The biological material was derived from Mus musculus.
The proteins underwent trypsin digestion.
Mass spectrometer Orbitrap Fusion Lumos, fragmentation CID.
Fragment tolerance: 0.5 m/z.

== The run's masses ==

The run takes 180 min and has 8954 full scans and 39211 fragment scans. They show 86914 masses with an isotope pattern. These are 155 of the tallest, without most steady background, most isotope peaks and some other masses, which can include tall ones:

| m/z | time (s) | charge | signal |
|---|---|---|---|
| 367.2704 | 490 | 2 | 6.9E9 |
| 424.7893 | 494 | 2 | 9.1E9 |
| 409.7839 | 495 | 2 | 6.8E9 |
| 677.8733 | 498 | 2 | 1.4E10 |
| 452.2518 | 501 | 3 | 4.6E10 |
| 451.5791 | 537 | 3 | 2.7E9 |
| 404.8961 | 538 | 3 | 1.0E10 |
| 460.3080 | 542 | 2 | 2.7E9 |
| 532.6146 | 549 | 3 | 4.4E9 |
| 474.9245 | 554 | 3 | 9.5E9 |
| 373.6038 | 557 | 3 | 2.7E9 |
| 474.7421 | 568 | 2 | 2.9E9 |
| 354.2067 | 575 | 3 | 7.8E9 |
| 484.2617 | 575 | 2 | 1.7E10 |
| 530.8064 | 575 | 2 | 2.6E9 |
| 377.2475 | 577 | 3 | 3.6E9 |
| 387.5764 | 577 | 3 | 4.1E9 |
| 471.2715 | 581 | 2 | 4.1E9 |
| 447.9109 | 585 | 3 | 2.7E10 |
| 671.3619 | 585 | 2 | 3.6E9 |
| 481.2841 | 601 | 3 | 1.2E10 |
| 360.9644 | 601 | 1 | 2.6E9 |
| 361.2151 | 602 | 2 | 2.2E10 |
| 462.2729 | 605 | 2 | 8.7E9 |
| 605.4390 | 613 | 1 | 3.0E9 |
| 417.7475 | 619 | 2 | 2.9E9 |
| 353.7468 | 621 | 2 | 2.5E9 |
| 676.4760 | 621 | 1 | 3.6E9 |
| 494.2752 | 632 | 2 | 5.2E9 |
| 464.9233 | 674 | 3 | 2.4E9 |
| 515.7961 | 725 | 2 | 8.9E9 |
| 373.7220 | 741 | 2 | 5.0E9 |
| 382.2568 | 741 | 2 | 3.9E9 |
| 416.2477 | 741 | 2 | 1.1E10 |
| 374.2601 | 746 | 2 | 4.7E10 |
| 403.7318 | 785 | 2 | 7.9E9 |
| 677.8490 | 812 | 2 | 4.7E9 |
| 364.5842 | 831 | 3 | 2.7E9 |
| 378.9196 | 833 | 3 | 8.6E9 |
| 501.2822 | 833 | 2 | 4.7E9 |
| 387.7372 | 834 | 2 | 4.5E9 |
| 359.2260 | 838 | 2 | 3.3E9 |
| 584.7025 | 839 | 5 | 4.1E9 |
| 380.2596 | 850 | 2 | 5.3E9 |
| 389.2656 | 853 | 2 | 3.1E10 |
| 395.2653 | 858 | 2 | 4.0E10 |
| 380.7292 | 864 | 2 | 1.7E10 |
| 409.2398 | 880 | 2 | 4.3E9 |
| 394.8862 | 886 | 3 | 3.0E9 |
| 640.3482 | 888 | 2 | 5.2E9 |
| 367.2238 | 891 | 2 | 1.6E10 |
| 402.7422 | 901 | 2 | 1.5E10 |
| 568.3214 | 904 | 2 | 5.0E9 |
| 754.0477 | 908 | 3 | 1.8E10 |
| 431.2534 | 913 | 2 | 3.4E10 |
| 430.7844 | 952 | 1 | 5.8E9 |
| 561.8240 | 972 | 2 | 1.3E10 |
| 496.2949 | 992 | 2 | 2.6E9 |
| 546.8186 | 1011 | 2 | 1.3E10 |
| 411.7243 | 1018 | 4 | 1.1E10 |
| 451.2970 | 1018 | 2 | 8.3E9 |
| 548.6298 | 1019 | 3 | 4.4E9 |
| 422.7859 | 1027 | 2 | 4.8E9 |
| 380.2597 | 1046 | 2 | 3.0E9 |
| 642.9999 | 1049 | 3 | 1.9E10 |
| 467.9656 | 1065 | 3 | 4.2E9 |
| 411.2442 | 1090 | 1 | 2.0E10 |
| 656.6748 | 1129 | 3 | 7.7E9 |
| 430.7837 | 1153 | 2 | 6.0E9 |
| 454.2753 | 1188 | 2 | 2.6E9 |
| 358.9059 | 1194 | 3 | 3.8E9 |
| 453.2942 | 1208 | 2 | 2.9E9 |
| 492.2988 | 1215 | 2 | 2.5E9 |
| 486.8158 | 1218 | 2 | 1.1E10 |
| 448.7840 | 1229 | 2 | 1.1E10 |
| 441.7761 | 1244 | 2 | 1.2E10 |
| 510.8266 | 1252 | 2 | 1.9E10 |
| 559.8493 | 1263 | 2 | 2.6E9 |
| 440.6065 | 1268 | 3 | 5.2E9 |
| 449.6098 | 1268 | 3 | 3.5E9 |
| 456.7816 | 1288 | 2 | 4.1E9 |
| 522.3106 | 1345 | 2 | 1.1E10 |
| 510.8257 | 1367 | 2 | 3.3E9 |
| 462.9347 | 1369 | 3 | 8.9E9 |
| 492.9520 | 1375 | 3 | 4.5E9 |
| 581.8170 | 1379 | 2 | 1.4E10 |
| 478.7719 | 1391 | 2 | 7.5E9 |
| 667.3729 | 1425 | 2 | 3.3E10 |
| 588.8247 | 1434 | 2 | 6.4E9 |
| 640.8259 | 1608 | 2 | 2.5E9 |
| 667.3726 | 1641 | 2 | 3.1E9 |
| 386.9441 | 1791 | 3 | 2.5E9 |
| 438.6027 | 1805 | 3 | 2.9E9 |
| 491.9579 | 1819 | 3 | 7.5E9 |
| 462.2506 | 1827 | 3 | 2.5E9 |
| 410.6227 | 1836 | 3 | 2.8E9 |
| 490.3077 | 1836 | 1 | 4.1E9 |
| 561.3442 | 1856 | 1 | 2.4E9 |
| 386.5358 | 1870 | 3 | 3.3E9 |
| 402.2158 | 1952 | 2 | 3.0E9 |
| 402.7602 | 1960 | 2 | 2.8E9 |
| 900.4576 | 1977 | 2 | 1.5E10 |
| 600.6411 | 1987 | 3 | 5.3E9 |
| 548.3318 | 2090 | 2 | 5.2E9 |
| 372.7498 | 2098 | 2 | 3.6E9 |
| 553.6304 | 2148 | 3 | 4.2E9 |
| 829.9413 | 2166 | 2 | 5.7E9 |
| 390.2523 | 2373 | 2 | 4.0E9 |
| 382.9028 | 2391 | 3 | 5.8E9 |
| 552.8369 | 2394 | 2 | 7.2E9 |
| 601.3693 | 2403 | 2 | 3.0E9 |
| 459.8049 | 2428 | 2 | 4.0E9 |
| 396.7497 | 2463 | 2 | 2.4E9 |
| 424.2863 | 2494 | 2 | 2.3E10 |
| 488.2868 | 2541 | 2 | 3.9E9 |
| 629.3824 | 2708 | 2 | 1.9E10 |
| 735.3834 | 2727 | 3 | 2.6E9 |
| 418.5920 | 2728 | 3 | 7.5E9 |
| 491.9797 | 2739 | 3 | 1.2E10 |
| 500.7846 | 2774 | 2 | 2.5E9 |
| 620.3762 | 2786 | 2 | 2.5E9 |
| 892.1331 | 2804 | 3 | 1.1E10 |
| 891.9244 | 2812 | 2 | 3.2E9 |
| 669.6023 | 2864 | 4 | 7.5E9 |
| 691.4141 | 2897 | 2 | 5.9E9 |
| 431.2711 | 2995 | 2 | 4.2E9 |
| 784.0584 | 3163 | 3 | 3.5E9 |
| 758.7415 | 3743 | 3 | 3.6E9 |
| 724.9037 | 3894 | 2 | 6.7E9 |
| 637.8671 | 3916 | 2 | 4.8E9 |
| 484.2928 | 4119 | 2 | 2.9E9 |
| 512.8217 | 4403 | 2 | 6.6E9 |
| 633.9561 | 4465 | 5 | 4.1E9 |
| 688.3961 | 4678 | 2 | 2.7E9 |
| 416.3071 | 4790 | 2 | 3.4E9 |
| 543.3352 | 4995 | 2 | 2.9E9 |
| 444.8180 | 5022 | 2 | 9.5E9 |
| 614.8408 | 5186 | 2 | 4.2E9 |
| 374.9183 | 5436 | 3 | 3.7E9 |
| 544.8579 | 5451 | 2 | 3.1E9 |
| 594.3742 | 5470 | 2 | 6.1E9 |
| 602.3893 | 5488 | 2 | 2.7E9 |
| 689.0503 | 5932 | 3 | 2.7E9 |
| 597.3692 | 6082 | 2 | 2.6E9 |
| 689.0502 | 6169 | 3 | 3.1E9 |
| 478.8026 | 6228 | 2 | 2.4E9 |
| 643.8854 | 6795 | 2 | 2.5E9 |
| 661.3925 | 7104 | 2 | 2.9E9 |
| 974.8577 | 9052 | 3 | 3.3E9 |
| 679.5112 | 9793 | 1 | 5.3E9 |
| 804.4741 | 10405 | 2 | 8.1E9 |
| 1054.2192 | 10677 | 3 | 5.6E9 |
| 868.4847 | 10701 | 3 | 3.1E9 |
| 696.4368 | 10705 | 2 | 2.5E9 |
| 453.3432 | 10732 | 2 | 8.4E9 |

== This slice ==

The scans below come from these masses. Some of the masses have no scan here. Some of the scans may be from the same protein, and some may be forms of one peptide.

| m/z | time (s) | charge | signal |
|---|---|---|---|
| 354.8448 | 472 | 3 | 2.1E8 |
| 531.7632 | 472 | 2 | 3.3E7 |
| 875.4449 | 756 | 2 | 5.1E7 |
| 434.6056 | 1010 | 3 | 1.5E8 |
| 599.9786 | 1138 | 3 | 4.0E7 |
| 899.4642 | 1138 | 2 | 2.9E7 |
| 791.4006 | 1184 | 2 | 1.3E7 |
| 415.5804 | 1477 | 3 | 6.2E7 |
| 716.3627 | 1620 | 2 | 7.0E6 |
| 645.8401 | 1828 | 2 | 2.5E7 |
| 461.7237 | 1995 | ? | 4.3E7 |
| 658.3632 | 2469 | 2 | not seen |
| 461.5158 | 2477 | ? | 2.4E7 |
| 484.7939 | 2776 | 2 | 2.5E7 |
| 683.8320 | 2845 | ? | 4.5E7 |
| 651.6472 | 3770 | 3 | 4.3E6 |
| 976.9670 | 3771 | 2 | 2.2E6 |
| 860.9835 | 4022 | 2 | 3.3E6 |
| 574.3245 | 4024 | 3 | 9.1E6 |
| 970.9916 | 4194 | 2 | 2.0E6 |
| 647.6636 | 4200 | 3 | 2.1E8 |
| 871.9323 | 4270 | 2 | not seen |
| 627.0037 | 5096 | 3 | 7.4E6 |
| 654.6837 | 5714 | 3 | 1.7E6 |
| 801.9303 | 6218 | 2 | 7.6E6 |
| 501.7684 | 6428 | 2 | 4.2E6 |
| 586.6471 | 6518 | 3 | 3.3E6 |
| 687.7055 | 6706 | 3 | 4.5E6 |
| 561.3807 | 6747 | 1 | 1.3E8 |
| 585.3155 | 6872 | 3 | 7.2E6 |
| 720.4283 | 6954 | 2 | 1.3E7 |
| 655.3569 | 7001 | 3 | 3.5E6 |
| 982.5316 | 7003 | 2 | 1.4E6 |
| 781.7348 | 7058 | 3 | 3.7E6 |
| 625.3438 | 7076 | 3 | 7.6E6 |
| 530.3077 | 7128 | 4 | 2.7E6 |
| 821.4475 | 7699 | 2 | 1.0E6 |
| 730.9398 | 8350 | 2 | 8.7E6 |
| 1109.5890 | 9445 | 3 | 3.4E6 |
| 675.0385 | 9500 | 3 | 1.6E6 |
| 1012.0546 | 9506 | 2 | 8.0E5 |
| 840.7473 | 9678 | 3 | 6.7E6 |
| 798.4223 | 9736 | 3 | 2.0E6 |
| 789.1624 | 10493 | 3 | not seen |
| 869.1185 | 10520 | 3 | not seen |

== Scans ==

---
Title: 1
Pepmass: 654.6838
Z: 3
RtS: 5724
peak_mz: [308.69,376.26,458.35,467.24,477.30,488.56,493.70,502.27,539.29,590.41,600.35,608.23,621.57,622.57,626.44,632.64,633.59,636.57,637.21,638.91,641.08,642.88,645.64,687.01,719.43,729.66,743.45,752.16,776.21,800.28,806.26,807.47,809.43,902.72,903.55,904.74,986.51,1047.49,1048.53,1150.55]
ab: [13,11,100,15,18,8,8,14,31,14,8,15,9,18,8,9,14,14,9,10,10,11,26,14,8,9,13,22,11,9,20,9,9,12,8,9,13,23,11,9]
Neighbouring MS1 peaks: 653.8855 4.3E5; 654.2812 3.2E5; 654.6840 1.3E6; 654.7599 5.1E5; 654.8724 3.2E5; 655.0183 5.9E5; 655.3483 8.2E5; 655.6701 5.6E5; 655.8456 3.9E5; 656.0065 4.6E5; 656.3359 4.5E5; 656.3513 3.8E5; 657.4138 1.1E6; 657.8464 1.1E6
Top hit: [+229.1629]-DRDIADAPC[+57.0215]ELTK[+229.1629]
Probability: 99%
From: Histone-lysine N-methyltransferase SETD1B (Setd1b, Q8CFT2)
Fragment annotation:
* 308.69 = b3^2
* 376.26 = y1
* 458.35 = b6^2
* 477.30 = y2
* 493.70 = b7^2
* 590.41 = y3
* 622.57 = b9^2
* 687.01 = b10^2
* 719.43 = y4
* 743.45 = b11^2
* 809.43 = y12^2
* 986.51 = b7
* 1047.49 = y7
* 1048.53 = y7 isotope

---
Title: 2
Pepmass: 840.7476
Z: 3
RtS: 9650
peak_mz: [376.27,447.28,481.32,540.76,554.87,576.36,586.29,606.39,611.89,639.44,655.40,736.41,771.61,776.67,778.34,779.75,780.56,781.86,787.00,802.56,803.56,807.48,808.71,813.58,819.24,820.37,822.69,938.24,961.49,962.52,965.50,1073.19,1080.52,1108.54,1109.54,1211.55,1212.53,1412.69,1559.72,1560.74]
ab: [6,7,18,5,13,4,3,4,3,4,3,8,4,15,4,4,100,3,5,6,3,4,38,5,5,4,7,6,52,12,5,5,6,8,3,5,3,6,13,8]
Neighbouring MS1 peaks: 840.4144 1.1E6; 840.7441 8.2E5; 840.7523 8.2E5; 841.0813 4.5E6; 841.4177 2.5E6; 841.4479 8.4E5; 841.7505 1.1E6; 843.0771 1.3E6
Top hit: [+229.1629]-IAPQYYDMSNFPQC[+57.0215]EAK[+229.1629]
Probability: 99%
From: ATP-dependent RNA helicase DHX15 (Dhx15, O35286)
Fragment annotation:
* 376.27 = y1
* 447.28 = y2
* 481.32 = y6^2
* 554.87 = y7^2
* 576.36 = y3
* 606.39 = b8^2
* 611.89 = y8^2
* 639.44 = b4
* 655.40 = y9^2
* 736.41 = y4
* 778.34 = y11^2
* 780.56 = b11^2
* 802.56 = b5
* 803.56 = b5 isotope
* 961.49 = y6
* 962.52 = y6 isotope
* 965.50 = b6
* 1073.19 = b16^2
* 1080.52 = b7
* 1108.54 = y7
* 1109.54 = y7 isotope
* 1211.55 = b8
* 1212.53 = b8 isotope
* 1412.69 = b10
* 1559.72 = b11
* 1560.74 = b11 isotope

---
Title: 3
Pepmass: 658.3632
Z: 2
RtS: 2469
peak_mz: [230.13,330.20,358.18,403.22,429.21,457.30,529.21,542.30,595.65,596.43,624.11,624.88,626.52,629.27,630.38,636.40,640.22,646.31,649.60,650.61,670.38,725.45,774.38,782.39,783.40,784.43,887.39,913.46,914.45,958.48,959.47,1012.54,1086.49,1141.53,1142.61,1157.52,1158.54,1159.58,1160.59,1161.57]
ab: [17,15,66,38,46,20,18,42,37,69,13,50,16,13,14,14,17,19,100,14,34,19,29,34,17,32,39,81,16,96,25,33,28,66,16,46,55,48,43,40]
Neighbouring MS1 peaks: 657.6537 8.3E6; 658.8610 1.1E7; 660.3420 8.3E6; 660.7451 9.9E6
Top hit: [+229.1629]-QALQNEVER
Probability: 99%
From: Microtubule cross-linking factor 1 (Mtcl1, Q3UHU5)
Fragment annotation:
* 330.20 = a1
* 358.18 = b1
* 403.22 = y3
* 429.21 = b2
* 542.30 = b3
* 629.27 = y5-NH3
* 646.31 = y5
* 649.60 = precursor-H2O^2
* 670.38 = b4
* 774.38 = y6
* 784.43 = b5
* 887.39 = y7
* 913.46 = b6
* 914.45 = b6 isotope
* 958.48 = y8
* 959.47 = y8 isotope
* 1012.54 = b7
* 1141.53 = b8
* 1142.61 = b8 isotope

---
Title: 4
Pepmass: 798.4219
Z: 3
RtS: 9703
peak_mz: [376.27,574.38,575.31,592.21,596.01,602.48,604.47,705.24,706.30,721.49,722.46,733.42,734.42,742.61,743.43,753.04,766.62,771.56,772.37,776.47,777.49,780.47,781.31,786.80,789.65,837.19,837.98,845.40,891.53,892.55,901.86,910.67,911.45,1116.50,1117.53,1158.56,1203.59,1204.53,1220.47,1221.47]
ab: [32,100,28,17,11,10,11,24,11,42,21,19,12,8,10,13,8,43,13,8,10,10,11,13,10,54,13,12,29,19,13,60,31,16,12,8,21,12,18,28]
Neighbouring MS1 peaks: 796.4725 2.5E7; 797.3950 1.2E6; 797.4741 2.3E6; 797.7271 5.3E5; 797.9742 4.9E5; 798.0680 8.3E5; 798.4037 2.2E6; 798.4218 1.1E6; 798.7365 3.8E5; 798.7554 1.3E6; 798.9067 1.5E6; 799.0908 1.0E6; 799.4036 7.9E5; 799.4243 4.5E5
Top hit: [+229.1629]-STM[+15.9949]LM[+15.9949]YQSPTTGLFPTK[+229.1629]
Probability: 90%
From: Phosphorylase b kinase regulatory subunit beta (Phkb, Q7TSH2)
Fragment annotation:
* 376.27 = y1
* 574.38 = y3
* 575.31 = y3 isotope
* 596.01 = y9^2
* 602.48 = b8^2
* 721.49 = y4
* 722.46 = y4 isotope
* 742.61 = b11-H2O^2
* 771.56 = b12-H2O^2
* 780.47 = b12^2
* 837.19 = b13^2
* 891.53 = y6
* 892.55 = y6 isotope
* 910.67 = b14^2
* 1116.50 = b7
* 1117.53 = b7 isotope
* 1203.59 = b8
* 1204.53 = b8 isotope

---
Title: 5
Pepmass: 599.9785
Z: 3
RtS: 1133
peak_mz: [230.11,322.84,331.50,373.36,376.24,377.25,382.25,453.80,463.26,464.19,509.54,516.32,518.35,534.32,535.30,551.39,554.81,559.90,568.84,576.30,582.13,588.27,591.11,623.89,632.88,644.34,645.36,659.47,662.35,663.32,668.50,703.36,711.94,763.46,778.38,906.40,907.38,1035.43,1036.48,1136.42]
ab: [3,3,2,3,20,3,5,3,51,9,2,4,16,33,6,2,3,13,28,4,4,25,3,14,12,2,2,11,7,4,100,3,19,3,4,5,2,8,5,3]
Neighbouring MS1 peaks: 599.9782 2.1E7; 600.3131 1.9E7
Top hit: [+229.1629]-TSSASDQETQASK[+229.1629]
Probability: 99%
From: Serine/threonine-protein kinase MRCK beta (Cdc42bpb, Q7TT50)
Fragment annotation:
* 376.24 = y1
* 377.25 = y1 isotope
* 382.25 = y5^2
* 453.80 = b7^2
* 463.26 = y2
* 464.19 = y2 isotope
* 516.32 = y3-H2O
* 518.35 = b8^2
* 534.32 = y3
* 535.30 = y3 isotope
* 559.90 = b9-H2O^2 or y8-NH3^2
* 576.30 = b4
* 623.89 = b10-H2O^2
* 632.88 = b10^2
* 644.34 = y4-H2O
* 659.47 = b11-H2O^2
* 662.35 = y4
* 668.50 = b11^2
* 711.94 = b12^2
* 763.46 = y5
* 778.38 = b6
* 906.40 = b7
* 907.38 = b7 isotope
* 1035.43 = b8
* 1036.48 = b8 isotope
* 1136.42 = b9

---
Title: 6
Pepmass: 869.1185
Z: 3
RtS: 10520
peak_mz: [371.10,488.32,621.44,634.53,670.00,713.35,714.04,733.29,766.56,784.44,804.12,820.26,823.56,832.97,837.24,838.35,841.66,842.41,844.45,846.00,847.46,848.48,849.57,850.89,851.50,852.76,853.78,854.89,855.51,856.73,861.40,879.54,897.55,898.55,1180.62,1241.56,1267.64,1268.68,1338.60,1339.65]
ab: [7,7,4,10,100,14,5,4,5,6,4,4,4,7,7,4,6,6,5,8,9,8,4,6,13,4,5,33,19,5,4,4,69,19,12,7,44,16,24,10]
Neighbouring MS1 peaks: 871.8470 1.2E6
Top hit: [+229.1629]-NLPETIPWSPPPSVGASGTPESR
Probability: 90%
From: Serine/threonine-protein kinase N1 (Pkn1, P70268)
Fragment annotation:
* 488.32 = y4
* 621.44 = y13^2
* 634.53 = b9^2
* 670.00 = y14^2
* 713.35 = y15^2
* 733.29 = y7
* 784.44 = b5
* 823.56 = b13^2
* 844.45 = y9-NH3
* 846.00 = y17-H2O^2
* 854.89 = y17^2
* 861.40 = y9
* 879.54 = b6-H2O
* 897.55 = b6
* 898.55 = b6 isotope
* 1180.62 = b8
* 1241.56 = y13
* 1267.64 = b9
* 1268.68 = b9 isotope
* 1338.60 = y14
* 1339.65 = y14 isotope

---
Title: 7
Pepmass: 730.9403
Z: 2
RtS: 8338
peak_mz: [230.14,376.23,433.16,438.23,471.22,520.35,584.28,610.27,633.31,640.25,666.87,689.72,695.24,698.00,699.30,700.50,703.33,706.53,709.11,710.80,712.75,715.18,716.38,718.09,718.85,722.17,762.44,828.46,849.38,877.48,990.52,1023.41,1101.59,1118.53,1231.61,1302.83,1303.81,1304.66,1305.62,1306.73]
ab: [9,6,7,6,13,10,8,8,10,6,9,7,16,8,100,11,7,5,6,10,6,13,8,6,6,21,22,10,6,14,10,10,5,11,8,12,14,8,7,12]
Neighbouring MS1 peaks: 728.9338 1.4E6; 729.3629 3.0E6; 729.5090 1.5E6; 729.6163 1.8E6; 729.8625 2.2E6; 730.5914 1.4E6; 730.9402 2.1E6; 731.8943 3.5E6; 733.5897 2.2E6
Top hit: [+229.1629]-LQIDELSGK[+229.1629]
Probability: 99%
From: Microtubule cross-linking factor 1 (Mtcl1, Q3UHU5)
Fragment annotation:
* 376.23 = y1
* 433.16 = y2
* 471.22 = b2
* 520.35 = y3
* 584.28 = b3
* 633.31 = y4
* 699.30 = b4
* 700.50 = b4 isotope
* 722.17 = precursor-H2O^2
* 762.44 = y5
* 828.46 = b5
* 877.48 = y6
* 990.52 = y7
* 1101.59 = y8-NH3
* 1118.53 = y8

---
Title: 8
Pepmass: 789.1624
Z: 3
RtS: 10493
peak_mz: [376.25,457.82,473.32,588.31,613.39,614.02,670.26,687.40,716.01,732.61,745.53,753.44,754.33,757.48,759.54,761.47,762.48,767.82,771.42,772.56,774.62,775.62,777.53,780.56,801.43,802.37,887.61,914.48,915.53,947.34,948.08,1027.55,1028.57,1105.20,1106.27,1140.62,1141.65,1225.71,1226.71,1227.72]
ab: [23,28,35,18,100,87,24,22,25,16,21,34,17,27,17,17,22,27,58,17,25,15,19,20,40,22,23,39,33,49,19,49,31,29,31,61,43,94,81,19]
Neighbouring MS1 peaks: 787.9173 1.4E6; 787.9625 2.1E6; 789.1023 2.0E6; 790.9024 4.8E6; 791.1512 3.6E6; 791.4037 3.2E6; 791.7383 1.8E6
Top hit: [+229.1629]-AGETVNLLIPIQGK[+229.1629]PK[+229.1629]
Probability: 99%
From: Myosin-binding protein H-like (Mybphl, Q5FW53)
Fragment annotation:
* 376.25 = y1
* 457.82 = b7^2
* 473.32 = y2
* 588.31 = b4
* 613.39 = y7^2
* 670.26 = y8^2 or y14^3
* 687.40 = b5
* 759.54 = b13-H2O^2
* 801.43 = b6
* 802.37 = b6 isotope
* 887.61 = y4
* 914.48 = b7
* 947.34 = b14^2
* 1027.55 = b8
* 1028.57 = b8 isotope
* 1140.62 = b9
* 1141.65 = b9 isotope
* 1225.71 = y7
* 1226.71 = y7 isotope

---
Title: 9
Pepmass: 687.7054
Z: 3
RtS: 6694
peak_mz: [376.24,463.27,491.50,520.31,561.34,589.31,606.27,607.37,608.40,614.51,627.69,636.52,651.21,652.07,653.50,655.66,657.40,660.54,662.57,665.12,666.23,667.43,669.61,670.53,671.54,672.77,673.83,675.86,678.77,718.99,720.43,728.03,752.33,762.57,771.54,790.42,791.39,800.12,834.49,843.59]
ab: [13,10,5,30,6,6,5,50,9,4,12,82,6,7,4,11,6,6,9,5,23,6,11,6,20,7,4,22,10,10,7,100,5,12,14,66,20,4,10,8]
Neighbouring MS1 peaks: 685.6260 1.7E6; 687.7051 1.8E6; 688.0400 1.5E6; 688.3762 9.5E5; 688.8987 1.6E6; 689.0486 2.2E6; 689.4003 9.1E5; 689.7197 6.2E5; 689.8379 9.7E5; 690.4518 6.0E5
Top hit: [+229.1629]-SMLQTPPDQNLSGSK[+229.1629]
Probability: 99%
From: Serine/arginine repetitive matrix protein 2 (Srrm2, Q8BTI8)
Fragment annotation:
* 376.24 = y1
* 463.27 = y2
* 520.31 = y3
* 561.34 = b3
* 589.31 = y4-H2O
* 607.37 = y4
* 608.40 = y4 isotope
* 636.52 = y10^2
* 662.57 = b10-H2O^2
* 671.54 = b10^2
* 718.99 = b11-H2O^2
* 720.43 = y5
* 728.03 = b11^2
* 762.57 = b12-H2O^2
* 771.54 = b12^2
* 790.42 = b5
* 791.39 = b5 isotope
* 834.49 = y6
* 843.59 = b14^2

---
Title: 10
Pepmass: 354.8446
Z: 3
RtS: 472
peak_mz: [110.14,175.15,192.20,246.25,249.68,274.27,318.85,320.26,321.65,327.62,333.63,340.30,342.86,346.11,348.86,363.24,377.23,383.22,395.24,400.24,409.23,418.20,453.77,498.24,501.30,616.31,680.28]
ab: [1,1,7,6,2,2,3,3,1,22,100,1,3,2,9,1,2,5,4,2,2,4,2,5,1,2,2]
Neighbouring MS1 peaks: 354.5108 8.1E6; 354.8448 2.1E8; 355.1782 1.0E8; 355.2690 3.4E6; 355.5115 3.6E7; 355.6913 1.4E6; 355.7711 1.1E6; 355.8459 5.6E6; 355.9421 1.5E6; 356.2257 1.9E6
Top hit: [+229.1629]-STM[+15.9949]DHAR
Probability: 99%
From: Myelin basic protein (Mbp, P04370)
Fragment annotation:
* 192.20 = y3^2
* 246.25 = y2
* 348.86 = precursor-H2O^3
* 383.22 = y3
* 409.23 = b5^2
* 418.20 = b2
* 498.24 = y4
* 680.28 = b4

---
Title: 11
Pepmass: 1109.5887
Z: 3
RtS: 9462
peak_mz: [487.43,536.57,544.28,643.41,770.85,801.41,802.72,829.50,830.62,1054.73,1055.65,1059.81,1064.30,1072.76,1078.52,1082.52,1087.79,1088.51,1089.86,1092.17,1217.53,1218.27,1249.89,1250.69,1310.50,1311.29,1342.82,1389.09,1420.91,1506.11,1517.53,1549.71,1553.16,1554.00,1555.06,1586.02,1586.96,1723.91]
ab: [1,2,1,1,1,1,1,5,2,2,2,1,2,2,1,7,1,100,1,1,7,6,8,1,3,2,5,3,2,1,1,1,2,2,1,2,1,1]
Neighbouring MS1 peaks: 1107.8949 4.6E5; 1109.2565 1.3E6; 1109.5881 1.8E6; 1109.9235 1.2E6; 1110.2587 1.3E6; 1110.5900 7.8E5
Top hit: [+229.1629]-SGLGVGEPGPLGGSAAGESQM[+15.9949]GLPPPPAALRPR selected as M+1
Probability: 70%
From: PDZ domain-containing protein GIPC1 (Gipc1, Q9Z0G0), if the peptide is right
Fragment annotation:
* 829.50 = b7
* 830.62 = b7 isotope
* 1586.02 = y15-H2O
* 1586.96 = y15-H2O isotope

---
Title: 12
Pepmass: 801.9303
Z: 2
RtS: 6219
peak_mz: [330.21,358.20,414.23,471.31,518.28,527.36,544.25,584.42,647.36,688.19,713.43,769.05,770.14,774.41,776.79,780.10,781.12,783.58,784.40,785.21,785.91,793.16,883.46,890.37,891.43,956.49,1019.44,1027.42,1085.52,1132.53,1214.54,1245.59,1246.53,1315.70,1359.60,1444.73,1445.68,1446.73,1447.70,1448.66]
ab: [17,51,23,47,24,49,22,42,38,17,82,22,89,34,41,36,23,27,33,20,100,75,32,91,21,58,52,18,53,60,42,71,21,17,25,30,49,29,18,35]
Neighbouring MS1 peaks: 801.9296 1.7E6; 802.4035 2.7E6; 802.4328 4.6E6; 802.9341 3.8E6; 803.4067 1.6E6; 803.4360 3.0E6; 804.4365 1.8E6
Top hit: [+229.1629]-QLLEGGEEETLR
Probability: 99%
From: Unconventional myosin-Ic (Myo1c, Q9WTI7)
Fragment annotation:
* 330.21 = a1
* 358.20 = b1
* 471.31 = b2
* 518.28 = y4
* 584.42 = b3
* 647.36 = y5
* 713.43 = b4
* 793.16 = precursor-H2O^2
* 890.37 = y8
* 891.43 = y8 isotope
* 956.49 = b7
* 1019.44 = y9
* 1085.52 = b8
* 1132.53 = y10
* 1214.54 = b9
* 1245.59 = y11
* 1246.53 = y11 isotope
* 1315.70 = b10

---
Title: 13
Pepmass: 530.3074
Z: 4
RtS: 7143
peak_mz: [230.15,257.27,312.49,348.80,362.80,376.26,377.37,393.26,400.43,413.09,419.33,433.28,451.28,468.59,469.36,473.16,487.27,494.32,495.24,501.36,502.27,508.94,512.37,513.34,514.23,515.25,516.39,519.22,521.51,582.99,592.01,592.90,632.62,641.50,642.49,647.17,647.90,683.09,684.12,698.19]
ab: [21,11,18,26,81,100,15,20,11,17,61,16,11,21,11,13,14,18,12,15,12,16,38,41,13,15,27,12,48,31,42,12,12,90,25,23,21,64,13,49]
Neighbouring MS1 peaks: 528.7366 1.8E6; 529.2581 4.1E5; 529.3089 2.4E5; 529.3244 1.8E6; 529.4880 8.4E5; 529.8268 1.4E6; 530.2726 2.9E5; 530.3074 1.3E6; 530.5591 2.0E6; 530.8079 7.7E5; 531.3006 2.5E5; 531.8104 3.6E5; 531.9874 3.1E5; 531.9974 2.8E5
Top hit: [+229.1629]-YPPHLVEVEAIQHK[+229.1629]
Probability: 99%
From: Unconventional myosin-VIIa (Myo7a, P97479)
Fragment annotation:
* 257.27 = y2^2
* 362.80 = b4^2
* 376.26 = y1
* 377.37 = y1 isotope
* 393.26 = b1
* 419.33 = b5^2
* 513.34 = y2
* 514.23 = y2 isotope
* 582.99 = b8^2
* 592.01 = y8^2
* 641.50 = y3 or y9^2
* 683.09 = b10^2
* 698.19 = y10^2

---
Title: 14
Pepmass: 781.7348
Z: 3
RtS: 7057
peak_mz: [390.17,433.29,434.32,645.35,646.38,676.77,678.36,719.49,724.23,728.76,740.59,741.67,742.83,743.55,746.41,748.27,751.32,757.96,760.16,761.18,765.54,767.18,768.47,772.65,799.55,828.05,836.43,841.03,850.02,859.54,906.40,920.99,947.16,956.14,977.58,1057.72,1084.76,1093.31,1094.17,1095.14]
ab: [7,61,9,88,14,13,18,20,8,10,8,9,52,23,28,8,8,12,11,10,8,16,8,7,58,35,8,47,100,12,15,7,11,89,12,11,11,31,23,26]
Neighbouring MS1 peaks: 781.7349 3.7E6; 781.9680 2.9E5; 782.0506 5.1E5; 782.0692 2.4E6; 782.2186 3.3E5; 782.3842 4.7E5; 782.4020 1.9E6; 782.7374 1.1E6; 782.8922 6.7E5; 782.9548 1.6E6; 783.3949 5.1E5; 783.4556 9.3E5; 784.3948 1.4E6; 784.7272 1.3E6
Top hit: unidentified

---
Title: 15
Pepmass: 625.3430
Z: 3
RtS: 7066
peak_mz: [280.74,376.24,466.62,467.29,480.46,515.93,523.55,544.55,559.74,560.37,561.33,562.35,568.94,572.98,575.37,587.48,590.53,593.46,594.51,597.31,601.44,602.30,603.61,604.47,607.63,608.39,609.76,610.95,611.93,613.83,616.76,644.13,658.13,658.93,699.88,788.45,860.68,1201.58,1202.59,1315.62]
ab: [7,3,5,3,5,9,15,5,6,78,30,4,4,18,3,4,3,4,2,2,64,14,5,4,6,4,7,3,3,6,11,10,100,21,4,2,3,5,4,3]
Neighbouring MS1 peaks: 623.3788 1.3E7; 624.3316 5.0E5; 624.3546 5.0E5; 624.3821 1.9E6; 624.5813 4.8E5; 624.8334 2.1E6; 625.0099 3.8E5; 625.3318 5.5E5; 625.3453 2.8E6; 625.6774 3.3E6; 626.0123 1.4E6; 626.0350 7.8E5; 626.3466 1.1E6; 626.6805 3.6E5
Top hit: [+229.1629]-TWGDAGAAAGGGIPSK[+229.1629]
Probability: 90%
From: cAMP-dependent protein kinase type II-beta regulatory subunit (Prkar2b, P31324)
Fragment annotation:
* 280.74 = y3^2
* 376.24 = y1
* 480.46 = b8^2
* 515.93 = b9^2
* 544.55 = b10^2
* 560.37 = y3
* 561.33 = y3 isotope
* 572.98 = b11^2
* 593.46 = y12^2
* 601.44 = b12^2
* 658.13 = b13^2
* 1201.58 = b12
* 1202.59 = b12 isotope

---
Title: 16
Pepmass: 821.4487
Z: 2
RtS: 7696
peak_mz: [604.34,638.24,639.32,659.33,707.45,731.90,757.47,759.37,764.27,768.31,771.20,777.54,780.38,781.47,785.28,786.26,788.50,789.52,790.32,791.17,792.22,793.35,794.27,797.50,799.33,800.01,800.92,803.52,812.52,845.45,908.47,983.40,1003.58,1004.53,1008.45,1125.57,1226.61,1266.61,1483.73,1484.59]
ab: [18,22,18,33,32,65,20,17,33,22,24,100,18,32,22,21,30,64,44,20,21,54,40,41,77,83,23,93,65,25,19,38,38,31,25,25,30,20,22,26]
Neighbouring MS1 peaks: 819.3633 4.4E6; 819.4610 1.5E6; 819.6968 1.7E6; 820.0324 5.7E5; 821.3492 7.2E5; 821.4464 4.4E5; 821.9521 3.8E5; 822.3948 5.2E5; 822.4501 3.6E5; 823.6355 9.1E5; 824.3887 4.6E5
Top hit: [+229.1629]-WTSLQYEEK[+229.1629]
Probability: 90%
From: E3 ubiquitin-protein ligase RNF213 (Rnf213, E9Q555)
Fragment annotation:
* 604.34 = b3
* 780.38 = y4-NH3
* 797.50 = y4
* 812.52 = precursor-H2O^2
* 845.45 = b5
* 908.47 = y5-NH3
* 1008.45 = b6
* 1125.57 = y7
* 1226.61 = y8
* 1266.61 = b8

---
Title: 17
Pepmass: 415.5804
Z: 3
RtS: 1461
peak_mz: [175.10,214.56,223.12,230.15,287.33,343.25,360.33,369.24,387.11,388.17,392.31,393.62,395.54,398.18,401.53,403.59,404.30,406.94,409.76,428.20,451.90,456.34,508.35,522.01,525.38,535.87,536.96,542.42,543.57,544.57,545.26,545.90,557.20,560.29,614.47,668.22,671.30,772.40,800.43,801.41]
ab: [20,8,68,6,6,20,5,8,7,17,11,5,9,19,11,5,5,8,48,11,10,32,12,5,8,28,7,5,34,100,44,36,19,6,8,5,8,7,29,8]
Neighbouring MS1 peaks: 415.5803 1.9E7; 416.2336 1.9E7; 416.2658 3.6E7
Top hit: [+229.1629]-LLSQENRR
Probability: 99%
From: Glycogen debranching enzyme (Agl, F8VPN4)
Fragment annotation:
* 175.10 = y1
* 223.12 = y3^2
* 343.25 = b1
* 395.54 = y6^2
* 409.76 = precursor-H2O^3
* 428.20 = y3-NH3
* 451.90 = y7^2
* 456.34 = b2
* 525.38 = b3-H2O
* 535.87 = b7^2
* 671.30 = b4
* 772.40 = y6-NH3
* 800.43 = b5
* 801.41 = b5 isotope

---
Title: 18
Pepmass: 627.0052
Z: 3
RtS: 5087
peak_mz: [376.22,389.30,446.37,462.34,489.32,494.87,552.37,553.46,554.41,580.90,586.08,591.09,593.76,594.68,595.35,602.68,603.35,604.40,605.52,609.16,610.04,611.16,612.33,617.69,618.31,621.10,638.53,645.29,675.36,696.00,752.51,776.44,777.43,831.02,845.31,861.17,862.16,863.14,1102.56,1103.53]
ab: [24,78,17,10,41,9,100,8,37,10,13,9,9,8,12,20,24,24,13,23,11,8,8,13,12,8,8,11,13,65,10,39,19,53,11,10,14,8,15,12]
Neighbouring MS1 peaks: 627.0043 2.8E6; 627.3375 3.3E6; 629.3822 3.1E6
Top hit: [+229.1629]-REFDNPDTADLK[+229.1629]
Probability: 99%
From: RCC1 and BTB domain-containing protein 2 (Rcbtb2, Q99LJ7)
Fragment annotation:
* 376.22 = y1
* 389.30 = b4^2
* 446.37 = y6^2 or b5^2
* 489.32 = y2
* 494.87 = y7^2 or b6^2
* 552.37 = b7^2
* 593.76 = b8-H2O^2
* 602.68 = b8^2
* 604.40 = y3
* 605.52 = y3 isotope
* 609.16 = y9^2
* 621.10 = precursor-H2O^3
* 638.53 = b9^2
* 645.29 = b3-NH3
* 675.36 = y4
* 696.00 = b10^2
* 752.51 = b11^2
* 776.44 = y5
* 1102.56 = y8

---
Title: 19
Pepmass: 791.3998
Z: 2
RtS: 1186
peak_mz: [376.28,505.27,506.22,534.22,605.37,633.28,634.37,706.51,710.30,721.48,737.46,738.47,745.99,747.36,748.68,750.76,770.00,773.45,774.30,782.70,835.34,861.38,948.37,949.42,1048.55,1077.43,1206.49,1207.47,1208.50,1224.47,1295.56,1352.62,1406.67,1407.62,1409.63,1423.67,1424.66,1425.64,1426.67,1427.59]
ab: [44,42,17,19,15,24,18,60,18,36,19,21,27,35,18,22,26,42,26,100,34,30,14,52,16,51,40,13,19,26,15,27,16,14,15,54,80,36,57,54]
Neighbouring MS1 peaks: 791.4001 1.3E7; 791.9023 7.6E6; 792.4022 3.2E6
Top hit: [+229.1629]-GSC[+57.0215]VNNSEEK[+229.1629]
Probability: 99%
From: Ephrin type-A receptor 4 (Epha4, Q03137)
Fragment annotation:
* 376.28 = y1
* 505.27 = y2
* 534.22 = b3
* 633.28 = b4
* 634.37 = y3
* 721.48 = y4
* 747.36 = b5
* 782.70 = precursor-H2O^2
* 835.34 = y5
* 861.38 = b6
* 948.37 = b7
* 949.42 = y6
* 1048.55 = y7
* 1077.43 = b8
* 1206.49 = b9
* 1207.47 = b9 isotope
* 1208.50 = y8
* 1295.56 = y9

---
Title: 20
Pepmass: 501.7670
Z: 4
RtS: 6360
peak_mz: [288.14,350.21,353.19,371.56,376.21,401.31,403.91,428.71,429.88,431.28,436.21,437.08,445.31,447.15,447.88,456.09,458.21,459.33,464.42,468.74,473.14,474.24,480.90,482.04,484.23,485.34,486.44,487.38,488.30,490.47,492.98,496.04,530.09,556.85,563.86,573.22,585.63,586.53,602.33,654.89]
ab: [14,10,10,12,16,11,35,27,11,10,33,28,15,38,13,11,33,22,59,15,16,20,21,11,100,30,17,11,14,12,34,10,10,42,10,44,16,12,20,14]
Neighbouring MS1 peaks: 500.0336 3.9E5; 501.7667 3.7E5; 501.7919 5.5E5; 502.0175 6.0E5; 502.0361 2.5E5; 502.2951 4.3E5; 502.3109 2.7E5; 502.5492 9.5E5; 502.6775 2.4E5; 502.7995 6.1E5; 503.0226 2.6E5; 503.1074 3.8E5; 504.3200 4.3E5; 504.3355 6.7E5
Top hit: not identified

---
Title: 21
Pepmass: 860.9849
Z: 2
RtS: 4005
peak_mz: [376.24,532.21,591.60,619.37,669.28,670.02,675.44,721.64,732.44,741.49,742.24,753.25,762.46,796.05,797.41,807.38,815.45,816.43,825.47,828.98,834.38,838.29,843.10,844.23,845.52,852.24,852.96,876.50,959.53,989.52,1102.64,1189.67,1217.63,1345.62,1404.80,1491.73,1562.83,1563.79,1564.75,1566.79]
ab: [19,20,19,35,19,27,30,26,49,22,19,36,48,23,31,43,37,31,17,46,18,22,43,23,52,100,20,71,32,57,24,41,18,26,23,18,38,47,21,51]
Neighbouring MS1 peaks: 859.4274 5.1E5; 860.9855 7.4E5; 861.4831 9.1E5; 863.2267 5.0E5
Top hit: [+229.1629]-SSQSLLNSGNQK[+229.1629]
Probability: 99%
From: Immunoglobulin kappa variable 8-28 (Igkv8-28, A0A0G2JE47)
Fragment annotation:
* 376.24 = a2 or y1
* 532.21 = b3
* 619.37 = b4
* 675.44 = y4
* 732.44 = b5
* 762.46 = y5
* 845.52 = b6
* 852.24 = precursor-H2O^2
* 852.96 = precursor-NH3^2
* 876.50 = y6
* 959.53 = b7
* 989.52 = y7
* 1102.64 = y8
* 1189.67 = y9
* 1217.63 = b10
* 1345.62 = b11
* 1404.80 = y11

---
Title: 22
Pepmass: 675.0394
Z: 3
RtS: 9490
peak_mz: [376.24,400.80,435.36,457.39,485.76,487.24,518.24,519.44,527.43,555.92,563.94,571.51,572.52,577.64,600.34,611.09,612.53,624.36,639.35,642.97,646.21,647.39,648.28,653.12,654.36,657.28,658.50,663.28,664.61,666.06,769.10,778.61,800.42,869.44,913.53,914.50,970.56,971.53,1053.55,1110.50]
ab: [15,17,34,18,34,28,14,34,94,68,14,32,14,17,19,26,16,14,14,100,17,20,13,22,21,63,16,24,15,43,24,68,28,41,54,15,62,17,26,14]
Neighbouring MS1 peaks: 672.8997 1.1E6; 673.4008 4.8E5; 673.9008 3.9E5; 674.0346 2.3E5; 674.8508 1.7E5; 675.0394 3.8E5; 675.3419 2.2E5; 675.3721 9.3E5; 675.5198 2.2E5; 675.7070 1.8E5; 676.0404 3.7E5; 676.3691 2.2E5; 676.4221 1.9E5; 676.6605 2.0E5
Top hit: [+229.1629]-LLGSEALGPSPGDLPNTR
Probability: 90%
From: Obscurin (Obscn, A2AAJ9)
Fragment annotation:
* 435.36 = y8^2
* 457.39 = b7^2
* 487.24 = y4
* 518.24 = y10-H2O^2
* 527.43 = y10^2
* 555.92 = y11^2
* 600.34 = y5 or b4
* 612.53 = y12^2
* 769.10 = b14^2
* 800.42 = b6
* 869.44 = y8
* 913.53 = b7
* 914.50 = b7 isotope
* 970.56 = b8
* 971.53 = b8 isotope
* 1053.55 = y10
* 1110.50 = y11

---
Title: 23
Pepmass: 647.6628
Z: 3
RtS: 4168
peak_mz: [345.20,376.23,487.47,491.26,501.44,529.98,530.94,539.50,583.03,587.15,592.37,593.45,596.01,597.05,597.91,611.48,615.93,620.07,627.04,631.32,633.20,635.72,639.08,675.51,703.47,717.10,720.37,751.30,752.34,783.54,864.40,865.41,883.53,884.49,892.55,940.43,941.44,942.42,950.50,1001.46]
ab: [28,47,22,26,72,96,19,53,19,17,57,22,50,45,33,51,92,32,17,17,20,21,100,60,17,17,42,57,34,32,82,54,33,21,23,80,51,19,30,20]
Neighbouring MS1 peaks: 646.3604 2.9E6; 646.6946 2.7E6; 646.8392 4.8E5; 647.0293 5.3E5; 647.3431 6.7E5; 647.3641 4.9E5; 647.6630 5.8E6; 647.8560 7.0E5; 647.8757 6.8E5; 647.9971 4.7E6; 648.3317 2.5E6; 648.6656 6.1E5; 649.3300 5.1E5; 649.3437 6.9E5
Top hit: [+229.1629]-DNYELHGYQTDK[+229.1629]
Probability: 99%
From: Stefin-1 (Stfa1, P35175)
Fragment annotation:
* 345.20 = b1
* 376.23 = y1
* 491.26 = y2
* 501.44 = b6^2
* 529.98 = b7^2
* 539.50 = y7^2
* 592.37 = y3
* 593.45 = y3 isotope
* 596.01 = y8^2
* 611.48 = b8^2
* 675.51 = b9^2
* 720.37 = y4
* 751.30 = b4
* 752.34 = b4 isotope
* 783.54 = b11^2
* 864.40 = b5
* 865.41 = b5 isotope
* 883.53 = y5
* 884.49 = y5 isotope
* 940.43 = y6
* 941.44 = y6 isotope
* 1001.46 = b6

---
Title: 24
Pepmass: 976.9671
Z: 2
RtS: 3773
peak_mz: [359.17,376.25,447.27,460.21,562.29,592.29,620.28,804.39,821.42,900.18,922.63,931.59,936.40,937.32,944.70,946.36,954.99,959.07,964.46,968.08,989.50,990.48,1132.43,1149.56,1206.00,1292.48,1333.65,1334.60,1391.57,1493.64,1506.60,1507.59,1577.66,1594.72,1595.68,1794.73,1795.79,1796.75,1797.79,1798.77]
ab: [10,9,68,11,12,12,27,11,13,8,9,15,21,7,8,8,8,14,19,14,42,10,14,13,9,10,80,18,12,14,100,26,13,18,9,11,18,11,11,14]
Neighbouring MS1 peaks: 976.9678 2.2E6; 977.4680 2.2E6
Top hit: [+229.1629]-ETC[+57.0215]PSC[+57.0215]PAC[+57.0215]VDAK[+229.1629]
Probability: 99%
From: Rho GTPase-activating protein 35 (Arhgap35, Q91YM2)
Fragment annotation:
* 359.17 = b1
* 376.25 = y1
* 447.27 = y2
* 460.21 = b2
* 562.29 = y3
* 592.29 = a3
* 620.28 = b3
* 804.39 = b5
* 821.42 = y5
* 936.40 = a6
* 946.36 = b6-H2O
* 964.46 = b6
* 968.08 = precursor-H2O^2
* 989.50 = y7
* 990.48 = y7 isotope
* 1132.43 = b8
* 1149.56 = y8
* 1292.48 = b9
* 1333.65 = y10
* 1334.60 = y10 isotope
* 1391.57 = b10
* 1493.64 = y11
* 1506.60 = b11
* 1507.59 = b11 isotope
* 1577.66 = b12
* 1594.72 = y12
* 1595.68 = y12 isotope

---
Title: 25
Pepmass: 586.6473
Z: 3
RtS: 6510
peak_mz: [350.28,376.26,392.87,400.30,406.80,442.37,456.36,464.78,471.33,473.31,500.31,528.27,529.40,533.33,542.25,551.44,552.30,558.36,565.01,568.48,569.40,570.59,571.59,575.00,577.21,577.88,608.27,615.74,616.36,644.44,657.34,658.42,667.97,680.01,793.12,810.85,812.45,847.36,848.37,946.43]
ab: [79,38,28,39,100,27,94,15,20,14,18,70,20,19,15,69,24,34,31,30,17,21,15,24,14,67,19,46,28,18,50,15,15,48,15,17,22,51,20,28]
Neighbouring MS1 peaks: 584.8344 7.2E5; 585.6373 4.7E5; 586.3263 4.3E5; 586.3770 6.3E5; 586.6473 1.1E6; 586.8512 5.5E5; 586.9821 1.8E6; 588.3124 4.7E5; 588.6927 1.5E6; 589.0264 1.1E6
Top hit: [+229.1629]-QGHFIVW[+3.9949]EGAPGAR
Probability: 90%
From: Obscurin (Obscn, A2AAJ9)
Fragment annotation:
* 350.28 = b4^2
* 400.30 = y4
* 406.80 = b5^2
* 456.36 = b6^2
* 464.78 = y9-H2O^2
* 471.33 = y5
* 528.27 = y6
* 529.40 = y6 isotope
* 542.25 = b7-H2O^2
* 551.44 = b7^2
* 615.74 = b8^2
* 644.44 = b9^2
* 657.34 = y7
* 658.42 = y7 isotope
* 680.01 = b10^2
* 812.45 = b5
* 847.36 = y8
* 848.37 = y8 isotope
* 946.43 = y9

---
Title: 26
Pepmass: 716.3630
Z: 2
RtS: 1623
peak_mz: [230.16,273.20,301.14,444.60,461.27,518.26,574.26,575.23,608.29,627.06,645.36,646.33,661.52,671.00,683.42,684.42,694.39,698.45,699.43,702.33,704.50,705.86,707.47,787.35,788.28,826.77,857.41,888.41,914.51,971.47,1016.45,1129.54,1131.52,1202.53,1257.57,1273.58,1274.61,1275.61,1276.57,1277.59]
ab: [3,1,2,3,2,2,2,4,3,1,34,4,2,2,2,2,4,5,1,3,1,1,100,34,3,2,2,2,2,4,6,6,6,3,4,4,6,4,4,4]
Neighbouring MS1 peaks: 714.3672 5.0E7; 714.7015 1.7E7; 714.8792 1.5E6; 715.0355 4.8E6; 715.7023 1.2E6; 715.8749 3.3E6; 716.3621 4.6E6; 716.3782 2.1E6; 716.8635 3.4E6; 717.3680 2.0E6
Top hit: [+229.1629]-AC[+57.0215]GGPDTQIQR
Probability: 99%
From: Hemicentin-1 (Hmcn1, D3YXG0)
Fragment annotation:
* 273.20 = a1
* 301.14 = b1
* 518.26 = b3
* 575.23 = b4
* 645.36 = y5
* 646.33 = y5 isotope
* 707.47 = precursor-H2O^2
* 787.35 = b6
* 788.28 = b6 isotope
* 857.41 = y7
* 888.41 = b7
* 971.47 = y9
* 1016.45 = b8
* 1129.54 = b9
* 1131.52 = y10
* 1257.57 = b10

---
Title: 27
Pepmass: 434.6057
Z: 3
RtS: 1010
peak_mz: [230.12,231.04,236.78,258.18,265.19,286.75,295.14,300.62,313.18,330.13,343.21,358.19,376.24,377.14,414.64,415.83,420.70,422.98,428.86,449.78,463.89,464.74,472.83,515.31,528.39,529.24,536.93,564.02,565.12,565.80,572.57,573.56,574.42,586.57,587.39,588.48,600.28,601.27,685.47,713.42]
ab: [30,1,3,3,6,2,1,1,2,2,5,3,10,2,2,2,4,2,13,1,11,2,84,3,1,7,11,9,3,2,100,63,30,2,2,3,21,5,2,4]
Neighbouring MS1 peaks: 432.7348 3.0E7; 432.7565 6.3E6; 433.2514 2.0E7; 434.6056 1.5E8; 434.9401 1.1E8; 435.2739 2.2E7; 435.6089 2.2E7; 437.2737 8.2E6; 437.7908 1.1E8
Top hit: [+229.1629]-QNGAIGRK[+229.1629]
Probability: 99%
From: ATP-dependent RNA helicase DHX15 (Dhx15, O35286)
Fragment annotation:
* 376.24 = y1
* 377.14 = y1 isotope
* 415.83 = y6^2
* 428.86 = precursor-H2O^3
* 463.89 = b7^2
* 472.83 = y7^2
* 515.31 = y2-NH3
* 529.24 = b3
* 600.28 = b4
* 601.27 = b4 isotope
* 713.42 = b5

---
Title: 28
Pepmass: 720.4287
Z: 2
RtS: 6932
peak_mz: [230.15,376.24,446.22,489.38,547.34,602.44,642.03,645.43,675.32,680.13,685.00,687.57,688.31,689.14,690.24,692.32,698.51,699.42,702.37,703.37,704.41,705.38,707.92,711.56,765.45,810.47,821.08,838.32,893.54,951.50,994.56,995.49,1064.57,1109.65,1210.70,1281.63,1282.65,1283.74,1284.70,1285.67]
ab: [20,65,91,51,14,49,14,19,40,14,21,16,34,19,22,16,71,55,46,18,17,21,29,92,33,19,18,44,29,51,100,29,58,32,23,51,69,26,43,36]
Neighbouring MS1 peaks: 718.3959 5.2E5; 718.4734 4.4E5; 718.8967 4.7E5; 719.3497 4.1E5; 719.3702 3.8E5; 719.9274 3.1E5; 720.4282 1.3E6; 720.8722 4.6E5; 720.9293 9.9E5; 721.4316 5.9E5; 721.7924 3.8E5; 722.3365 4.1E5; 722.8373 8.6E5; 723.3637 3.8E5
Top hit: [+229.1629]-TDTQYLLK[+229.1629]
Probability: 99%
From: Serpin B8 (Serpinb8, O08800)
Fragment annotation:
* 376.24 = y1
* 446.22 = b2
* 489.38 = y2
* 547.34 = b3
* 602.44 = y3
* 675.32 = b4
* 711.56 = precursor-H2O^2
* 765.45 = y4
* 838.32 = b5
* 893.54 = y5
* 951.50 = b6
* 994.56 = y6
* 995.49 = y6 isotope
* 1064.57 = b7
* 1109.65 = y7

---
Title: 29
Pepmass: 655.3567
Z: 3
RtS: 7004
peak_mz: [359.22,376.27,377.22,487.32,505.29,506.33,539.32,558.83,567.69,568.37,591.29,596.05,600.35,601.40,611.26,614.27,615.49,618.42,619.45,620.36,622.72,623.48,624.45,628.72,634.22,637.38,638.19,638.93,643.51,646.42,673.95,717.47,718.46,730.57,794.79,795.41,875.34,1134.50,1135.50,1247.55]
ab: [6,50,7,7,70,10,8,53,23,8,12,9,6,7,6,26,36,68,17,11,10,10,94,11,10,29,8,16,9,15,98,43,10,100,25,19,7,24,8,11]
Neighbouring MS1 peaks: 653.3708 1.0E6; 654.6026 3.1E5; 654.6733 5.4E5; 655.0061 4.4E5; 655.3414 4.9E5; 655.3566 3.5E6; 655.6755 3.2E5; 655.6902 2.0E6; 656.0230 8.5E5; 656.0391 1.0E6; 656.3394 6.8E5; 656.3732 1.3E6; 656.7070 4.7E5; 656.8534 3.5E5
Top hit: [+229.1629]-SQDSEVDSGIVIEK[+229.1629]
Probability: 99%
From: Two pore calcium channel protein 1 (Tpcn1, Q9EQJ0)
Fragment annotation:
* 376.27 = y1
* 377.22 = y1 isotope
* 505.29 = y2
* 506.33 = y2 isotope
* 539.32 = b8^2
* 558.83 = b9-H2O^2
* 567.69 = b9^2
* 600.35 = y3-H2O
* 601.40 = y3-NH3
* 615.49 = b10-H2O^2
* 618.42 = y3
* 619.45 = y3 isotope
* 624.45 = b10^2
* 673.95 = b11^2
* 717.47 = y4
* 718.46 = y4 isotope
* 730.57 = b12^2
* 794.79 = b13^2
* 875.34 = b6
* 1134.50 = b9
* 1135.50 = b9 isotope
* 1247.55 = b10

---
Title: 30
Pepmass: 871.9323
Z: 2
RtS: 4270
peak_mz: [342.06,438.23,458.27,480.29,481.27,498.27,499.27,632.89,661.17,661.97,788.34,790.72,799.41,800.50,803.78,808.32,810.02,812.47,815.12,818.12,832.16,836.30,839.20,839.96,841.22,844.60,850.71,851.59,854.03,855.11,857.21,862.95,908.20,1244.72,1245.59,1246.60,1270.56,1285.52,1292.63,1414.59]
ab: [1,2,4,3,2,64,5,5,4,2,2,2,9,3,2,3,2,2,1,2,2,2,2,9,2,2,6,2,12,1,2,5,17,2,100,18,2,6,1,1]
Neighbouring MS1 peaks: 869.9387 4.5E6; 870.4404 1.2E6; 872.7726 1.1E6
Top hit: [+229.1629]-VEPSGITC[+57.0215]GDPPER
Probability: 90%
From: Netrin-G2 (Ntng2, Q8R4F1)
Fragment annotation:
* 458.27 = b2
* 480.29 = y4-H2O
* 498.27 = y4
* 499.27 = y4 isotope
* 812.47 = b6
* 862.95 = precursor-H2O^2
* 1245.59 = b10
* 1246.60 = b10 isotope
* 1285.52 = y12

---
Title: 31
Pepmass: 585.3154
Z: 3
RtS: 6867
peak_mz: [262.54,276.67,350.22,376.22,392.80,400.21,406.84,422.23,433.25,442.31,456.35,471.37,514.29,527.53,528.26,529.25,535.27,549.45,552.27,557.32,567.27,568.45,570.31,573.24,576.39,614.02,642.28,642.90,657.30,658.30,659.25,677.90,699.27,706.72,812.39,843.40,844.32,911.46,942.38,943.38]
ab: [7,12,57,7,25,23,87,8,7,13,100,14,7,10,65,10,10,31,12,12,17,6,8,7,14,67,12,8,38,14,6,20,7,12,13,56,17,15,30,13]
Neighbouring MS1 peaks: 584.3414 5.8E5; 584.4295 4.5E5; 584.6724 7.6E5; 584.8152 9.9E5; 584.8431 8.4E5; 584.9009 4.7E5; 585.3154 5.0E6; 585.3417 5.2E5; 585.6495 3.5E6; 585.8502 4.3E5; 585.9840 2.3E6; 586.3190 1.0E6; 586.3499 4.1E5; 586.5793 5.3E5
Against scan 25, this peptide measures about 4.00 Da lighter. Recurring here: that scan's b4^2, b5, b5^2, b6^2, y4, y5, y6 and y7. Shifted by that mass, divided by the ion's charge: scan 25's b7^2 to 549.45, b8^2 to 614.02, b9^2 to 642.28, b10^2 to 677.90, y8 to 843.40.
Top hit: [+229.1629]-QGHFIVWEGAPGAR
Probability: 99%
From: Obscurin (Obscn, A2AAJ9)
Fragment annotation:
* 276.67 = b3^2
* 350.22 = b4^2
* 400.21 = y4
* 406.84 = b5^2
* 422.23 = y8^2
* 456.35 = b6^2
* 471.37 = y5
* 528.26 = y6
* 529.25 = y6 isotope
* 535.27 = b3-NH3
* 549.45 = b7^2
* 552.27 = b3
* 614.02 = b8^2
* 642.28 = b9^2
* 657.30 = y7
* 658.30 = y7 isotope
* 677.90 = b10^2
* 699.27 = b4
* 812.39 = b5
* 843.40 = y8
* 844.32 = y8 isotope
* 911.46 = b6
* 942.38 = y9
* 943.38 = y9 isotope

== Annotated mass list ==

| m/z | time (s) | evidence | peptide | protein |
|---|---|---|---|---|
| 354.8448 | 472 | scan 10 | [+229.1629]-STM[+15.9949]DHAR | Mbp |
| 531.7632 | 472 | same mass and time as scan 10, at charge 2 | [+229.1629]-STM[+15.9949]DHAR | Mbp |
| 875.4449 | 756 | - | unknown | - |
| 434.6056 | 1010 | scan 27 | [+229.1629]-QNGAIGRK[+229.1629] | Dhx15 |
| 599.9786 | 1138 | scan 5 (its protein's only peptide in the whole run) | [+229.1629]-TSSASDQETQASK[+229.1629] | Cdc42bpb (rests on one peptide) |
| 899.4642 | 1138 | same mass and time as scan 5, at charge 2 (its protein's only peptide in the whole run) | [+229.1629]-TSSASDQETQASK[+229.1629] | Cdc42bpb (rests on one peptide) |
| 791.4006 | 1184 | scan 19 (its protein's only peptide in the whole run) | [+229.1629]-GSC[+57.0215]VNNSEEK[+229.1629] | Epha4 (rests on one peptide) |
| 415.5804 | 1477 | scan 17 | [+229.1629]-LLSQENRR | Agl |
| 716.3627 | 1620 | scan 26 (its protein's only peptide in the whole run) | [+229.1629]-AC[+57.0215]GGPDTQIQR | Hmcn1 (rests on one peptide) |
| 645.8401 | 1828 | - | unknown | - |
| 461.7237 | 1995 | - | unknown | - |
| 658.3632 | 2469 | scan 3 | [+229.1629]-QALQNEVER | Mtcl1 |
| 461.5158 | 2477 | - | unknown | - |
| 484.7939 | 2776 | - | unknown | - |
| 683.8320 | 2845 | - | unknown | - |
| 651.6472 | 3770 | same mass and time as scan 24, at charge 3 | [+229.1629]-ETC[+57.0215]PSC[+57.0215]PAC[+57.0215]VDAK[+229.1629] | Arhgap35 |
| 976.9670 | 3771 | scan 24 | [+229.1629]-ETC[+57.0215]PSC[+57.0215]PAC[+57.0215]VDAK[+229.1629] | Arhgap35 |
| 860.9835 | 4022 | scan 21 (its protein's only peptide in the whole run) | [+229.1629]-SSQSLLNSGNQK[+229.1629] | Igkv8-28 (rests on one peptide) |
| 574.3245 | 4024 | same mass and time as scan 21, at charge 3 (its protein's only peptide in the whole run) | [+229.1629]-SSQSLLNSGNQK[+229.1629] | Igkv8-28 (rests on one peptide) |
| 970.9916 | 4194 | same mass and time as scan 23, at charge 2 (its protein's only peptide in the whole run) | [+229.1629]-DNYELHGYQTDK[+229.1629] | Stfa1 (rests on one peptide) |
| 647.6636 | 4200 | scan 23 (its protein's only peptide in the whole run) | [+229.1629]-DNYELHGYQTDK[+229.1629] | Stfa1 (rests on one peptide) |
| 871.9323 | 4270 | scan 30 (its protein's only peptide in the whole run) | [+229.1629]-VEPSGITC[+57.0215]GDPPER | Ntng2 (rests on one peptide) |
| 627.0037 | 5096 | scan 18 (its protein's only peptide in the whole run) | [+229.1629]-REFDNPDTADLK[+229.1629] | Rcbtb2 (rests on one peptide) |
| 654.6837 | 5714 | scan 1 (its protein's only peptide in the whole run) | [+229.1629]-DRDIADAPC[+57.0215]ELTK[+229.1629] | Setd1b (rests on one peptide) |
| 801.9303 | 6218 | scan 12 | [+229.1629]-QLLEGGEEETLR | Myo1c |
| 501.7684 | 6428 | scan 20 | unknown | - |
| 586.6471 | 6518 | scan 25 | [+229.1629]-QGHFIVW[+3.9949]EGAPGAR | Obscn |
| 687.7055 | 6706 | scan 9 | [+229.1629]-SMLQTPPDQNLSGSK[+229.1629] | Srrm2 |
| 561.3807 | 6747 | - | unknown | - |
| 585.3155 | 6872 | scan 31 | [+229.1629]-QGHFIVWEGAPGAR | Obscn |
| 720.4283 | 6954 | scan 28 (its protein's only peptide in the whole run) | [+229.1629]-TDTQYLLK[+229.1629] | Serpinb8 (rests on one peptide) |
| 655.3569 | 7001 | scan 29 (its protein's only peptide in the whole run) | [+229.1629]-SQDSEVDSGIVIEK[+229.1629] | Tpcn1 (rests on one peptide) |
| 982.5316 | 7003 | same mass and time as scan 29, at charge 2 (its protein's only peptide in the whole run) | [+229.1629]-SQDSEVDSGIVIEK[+229.1629] | Tpcn1 (rests on one peptide) |
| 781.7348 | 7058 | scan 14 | unknown | - |
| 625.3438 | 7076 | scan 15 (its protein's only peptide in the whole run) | [+229.1629]-TWGDAGAAAGGGIPSK[+229.1629] | Prkar2b (rests on one peptide) |
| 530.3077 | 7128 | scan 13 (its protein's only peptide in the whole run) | [+229.1629]-YPPHLVEVEAIQHK[+229.1629] | Myo7a (rests on one peptide) |
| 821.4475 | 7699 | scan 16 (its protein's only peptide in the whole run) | [+229.1629]-WTSLQYEEK[+229.1629] | Rnf213 (rests on one peptide) |
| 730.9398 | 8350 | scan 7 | [+229.1629]-LQIDELSGK[+229.1629] | Mtcl1 |
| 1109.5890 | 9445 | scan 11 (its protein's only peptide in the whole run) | [+229.1629]-SGLGVGEPGPLGGSAAGESQM[+15.9949]GLPPPPAALRPR selected as M+1 (uncertain) | Gipc1, if the peptide is right (rests on one peptide) |
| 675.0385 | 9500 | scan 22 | [+229.1629]-LLGSEALGPSPGDLPNTR | Obscn |
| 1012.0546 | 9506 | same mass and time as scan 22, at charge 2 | [+229.1629]-LLGSEALGPSPGDLPNTR | Obscn |
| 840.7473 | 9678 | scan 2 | [+229.1629]-IAPQYYDMSNFPQC[+57.0215]EAK[+229.1629] | Dhx15 |
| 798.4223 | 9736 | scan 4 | [+229.1629]-STM[+15.9949]LM[+15.9949]YQSPTTGLFPTK[+229.1629] | Phkb |
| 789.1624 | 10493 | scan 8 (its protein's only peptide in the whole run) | [+229.1629]-AGETVNLLIPIQGK[+229.1629]PK[+229.1629] | Mybphl (rests on one peptide) |
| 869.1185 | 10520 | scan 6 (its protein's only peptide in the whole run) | [+229.1629]-NLPETIPWSPPPSVGASGTPESR | Pkn1 (rests on one peptide) |

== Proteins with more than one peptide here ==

- Scans 2 and 27: 2 peptides of ATP-dependent RNA helicase DHX15 (Dhx15, O35286). These scans cover residues 409-416 and 761-777 of its 795 residues.
- Scans 3 and 7: 2 peptides of Microtubule cross-linking factor 1 (Mtcl1, Q3UHU5). These scans cover residues 460-468 and 695-703 of its 1945 residues.
- Scans 22, 25 and 31: 2 peptides of Obscurin (Obscn, A2AAJ9). These scans cover residues 6848-6861 and 7195-7212 of its 8886 residues.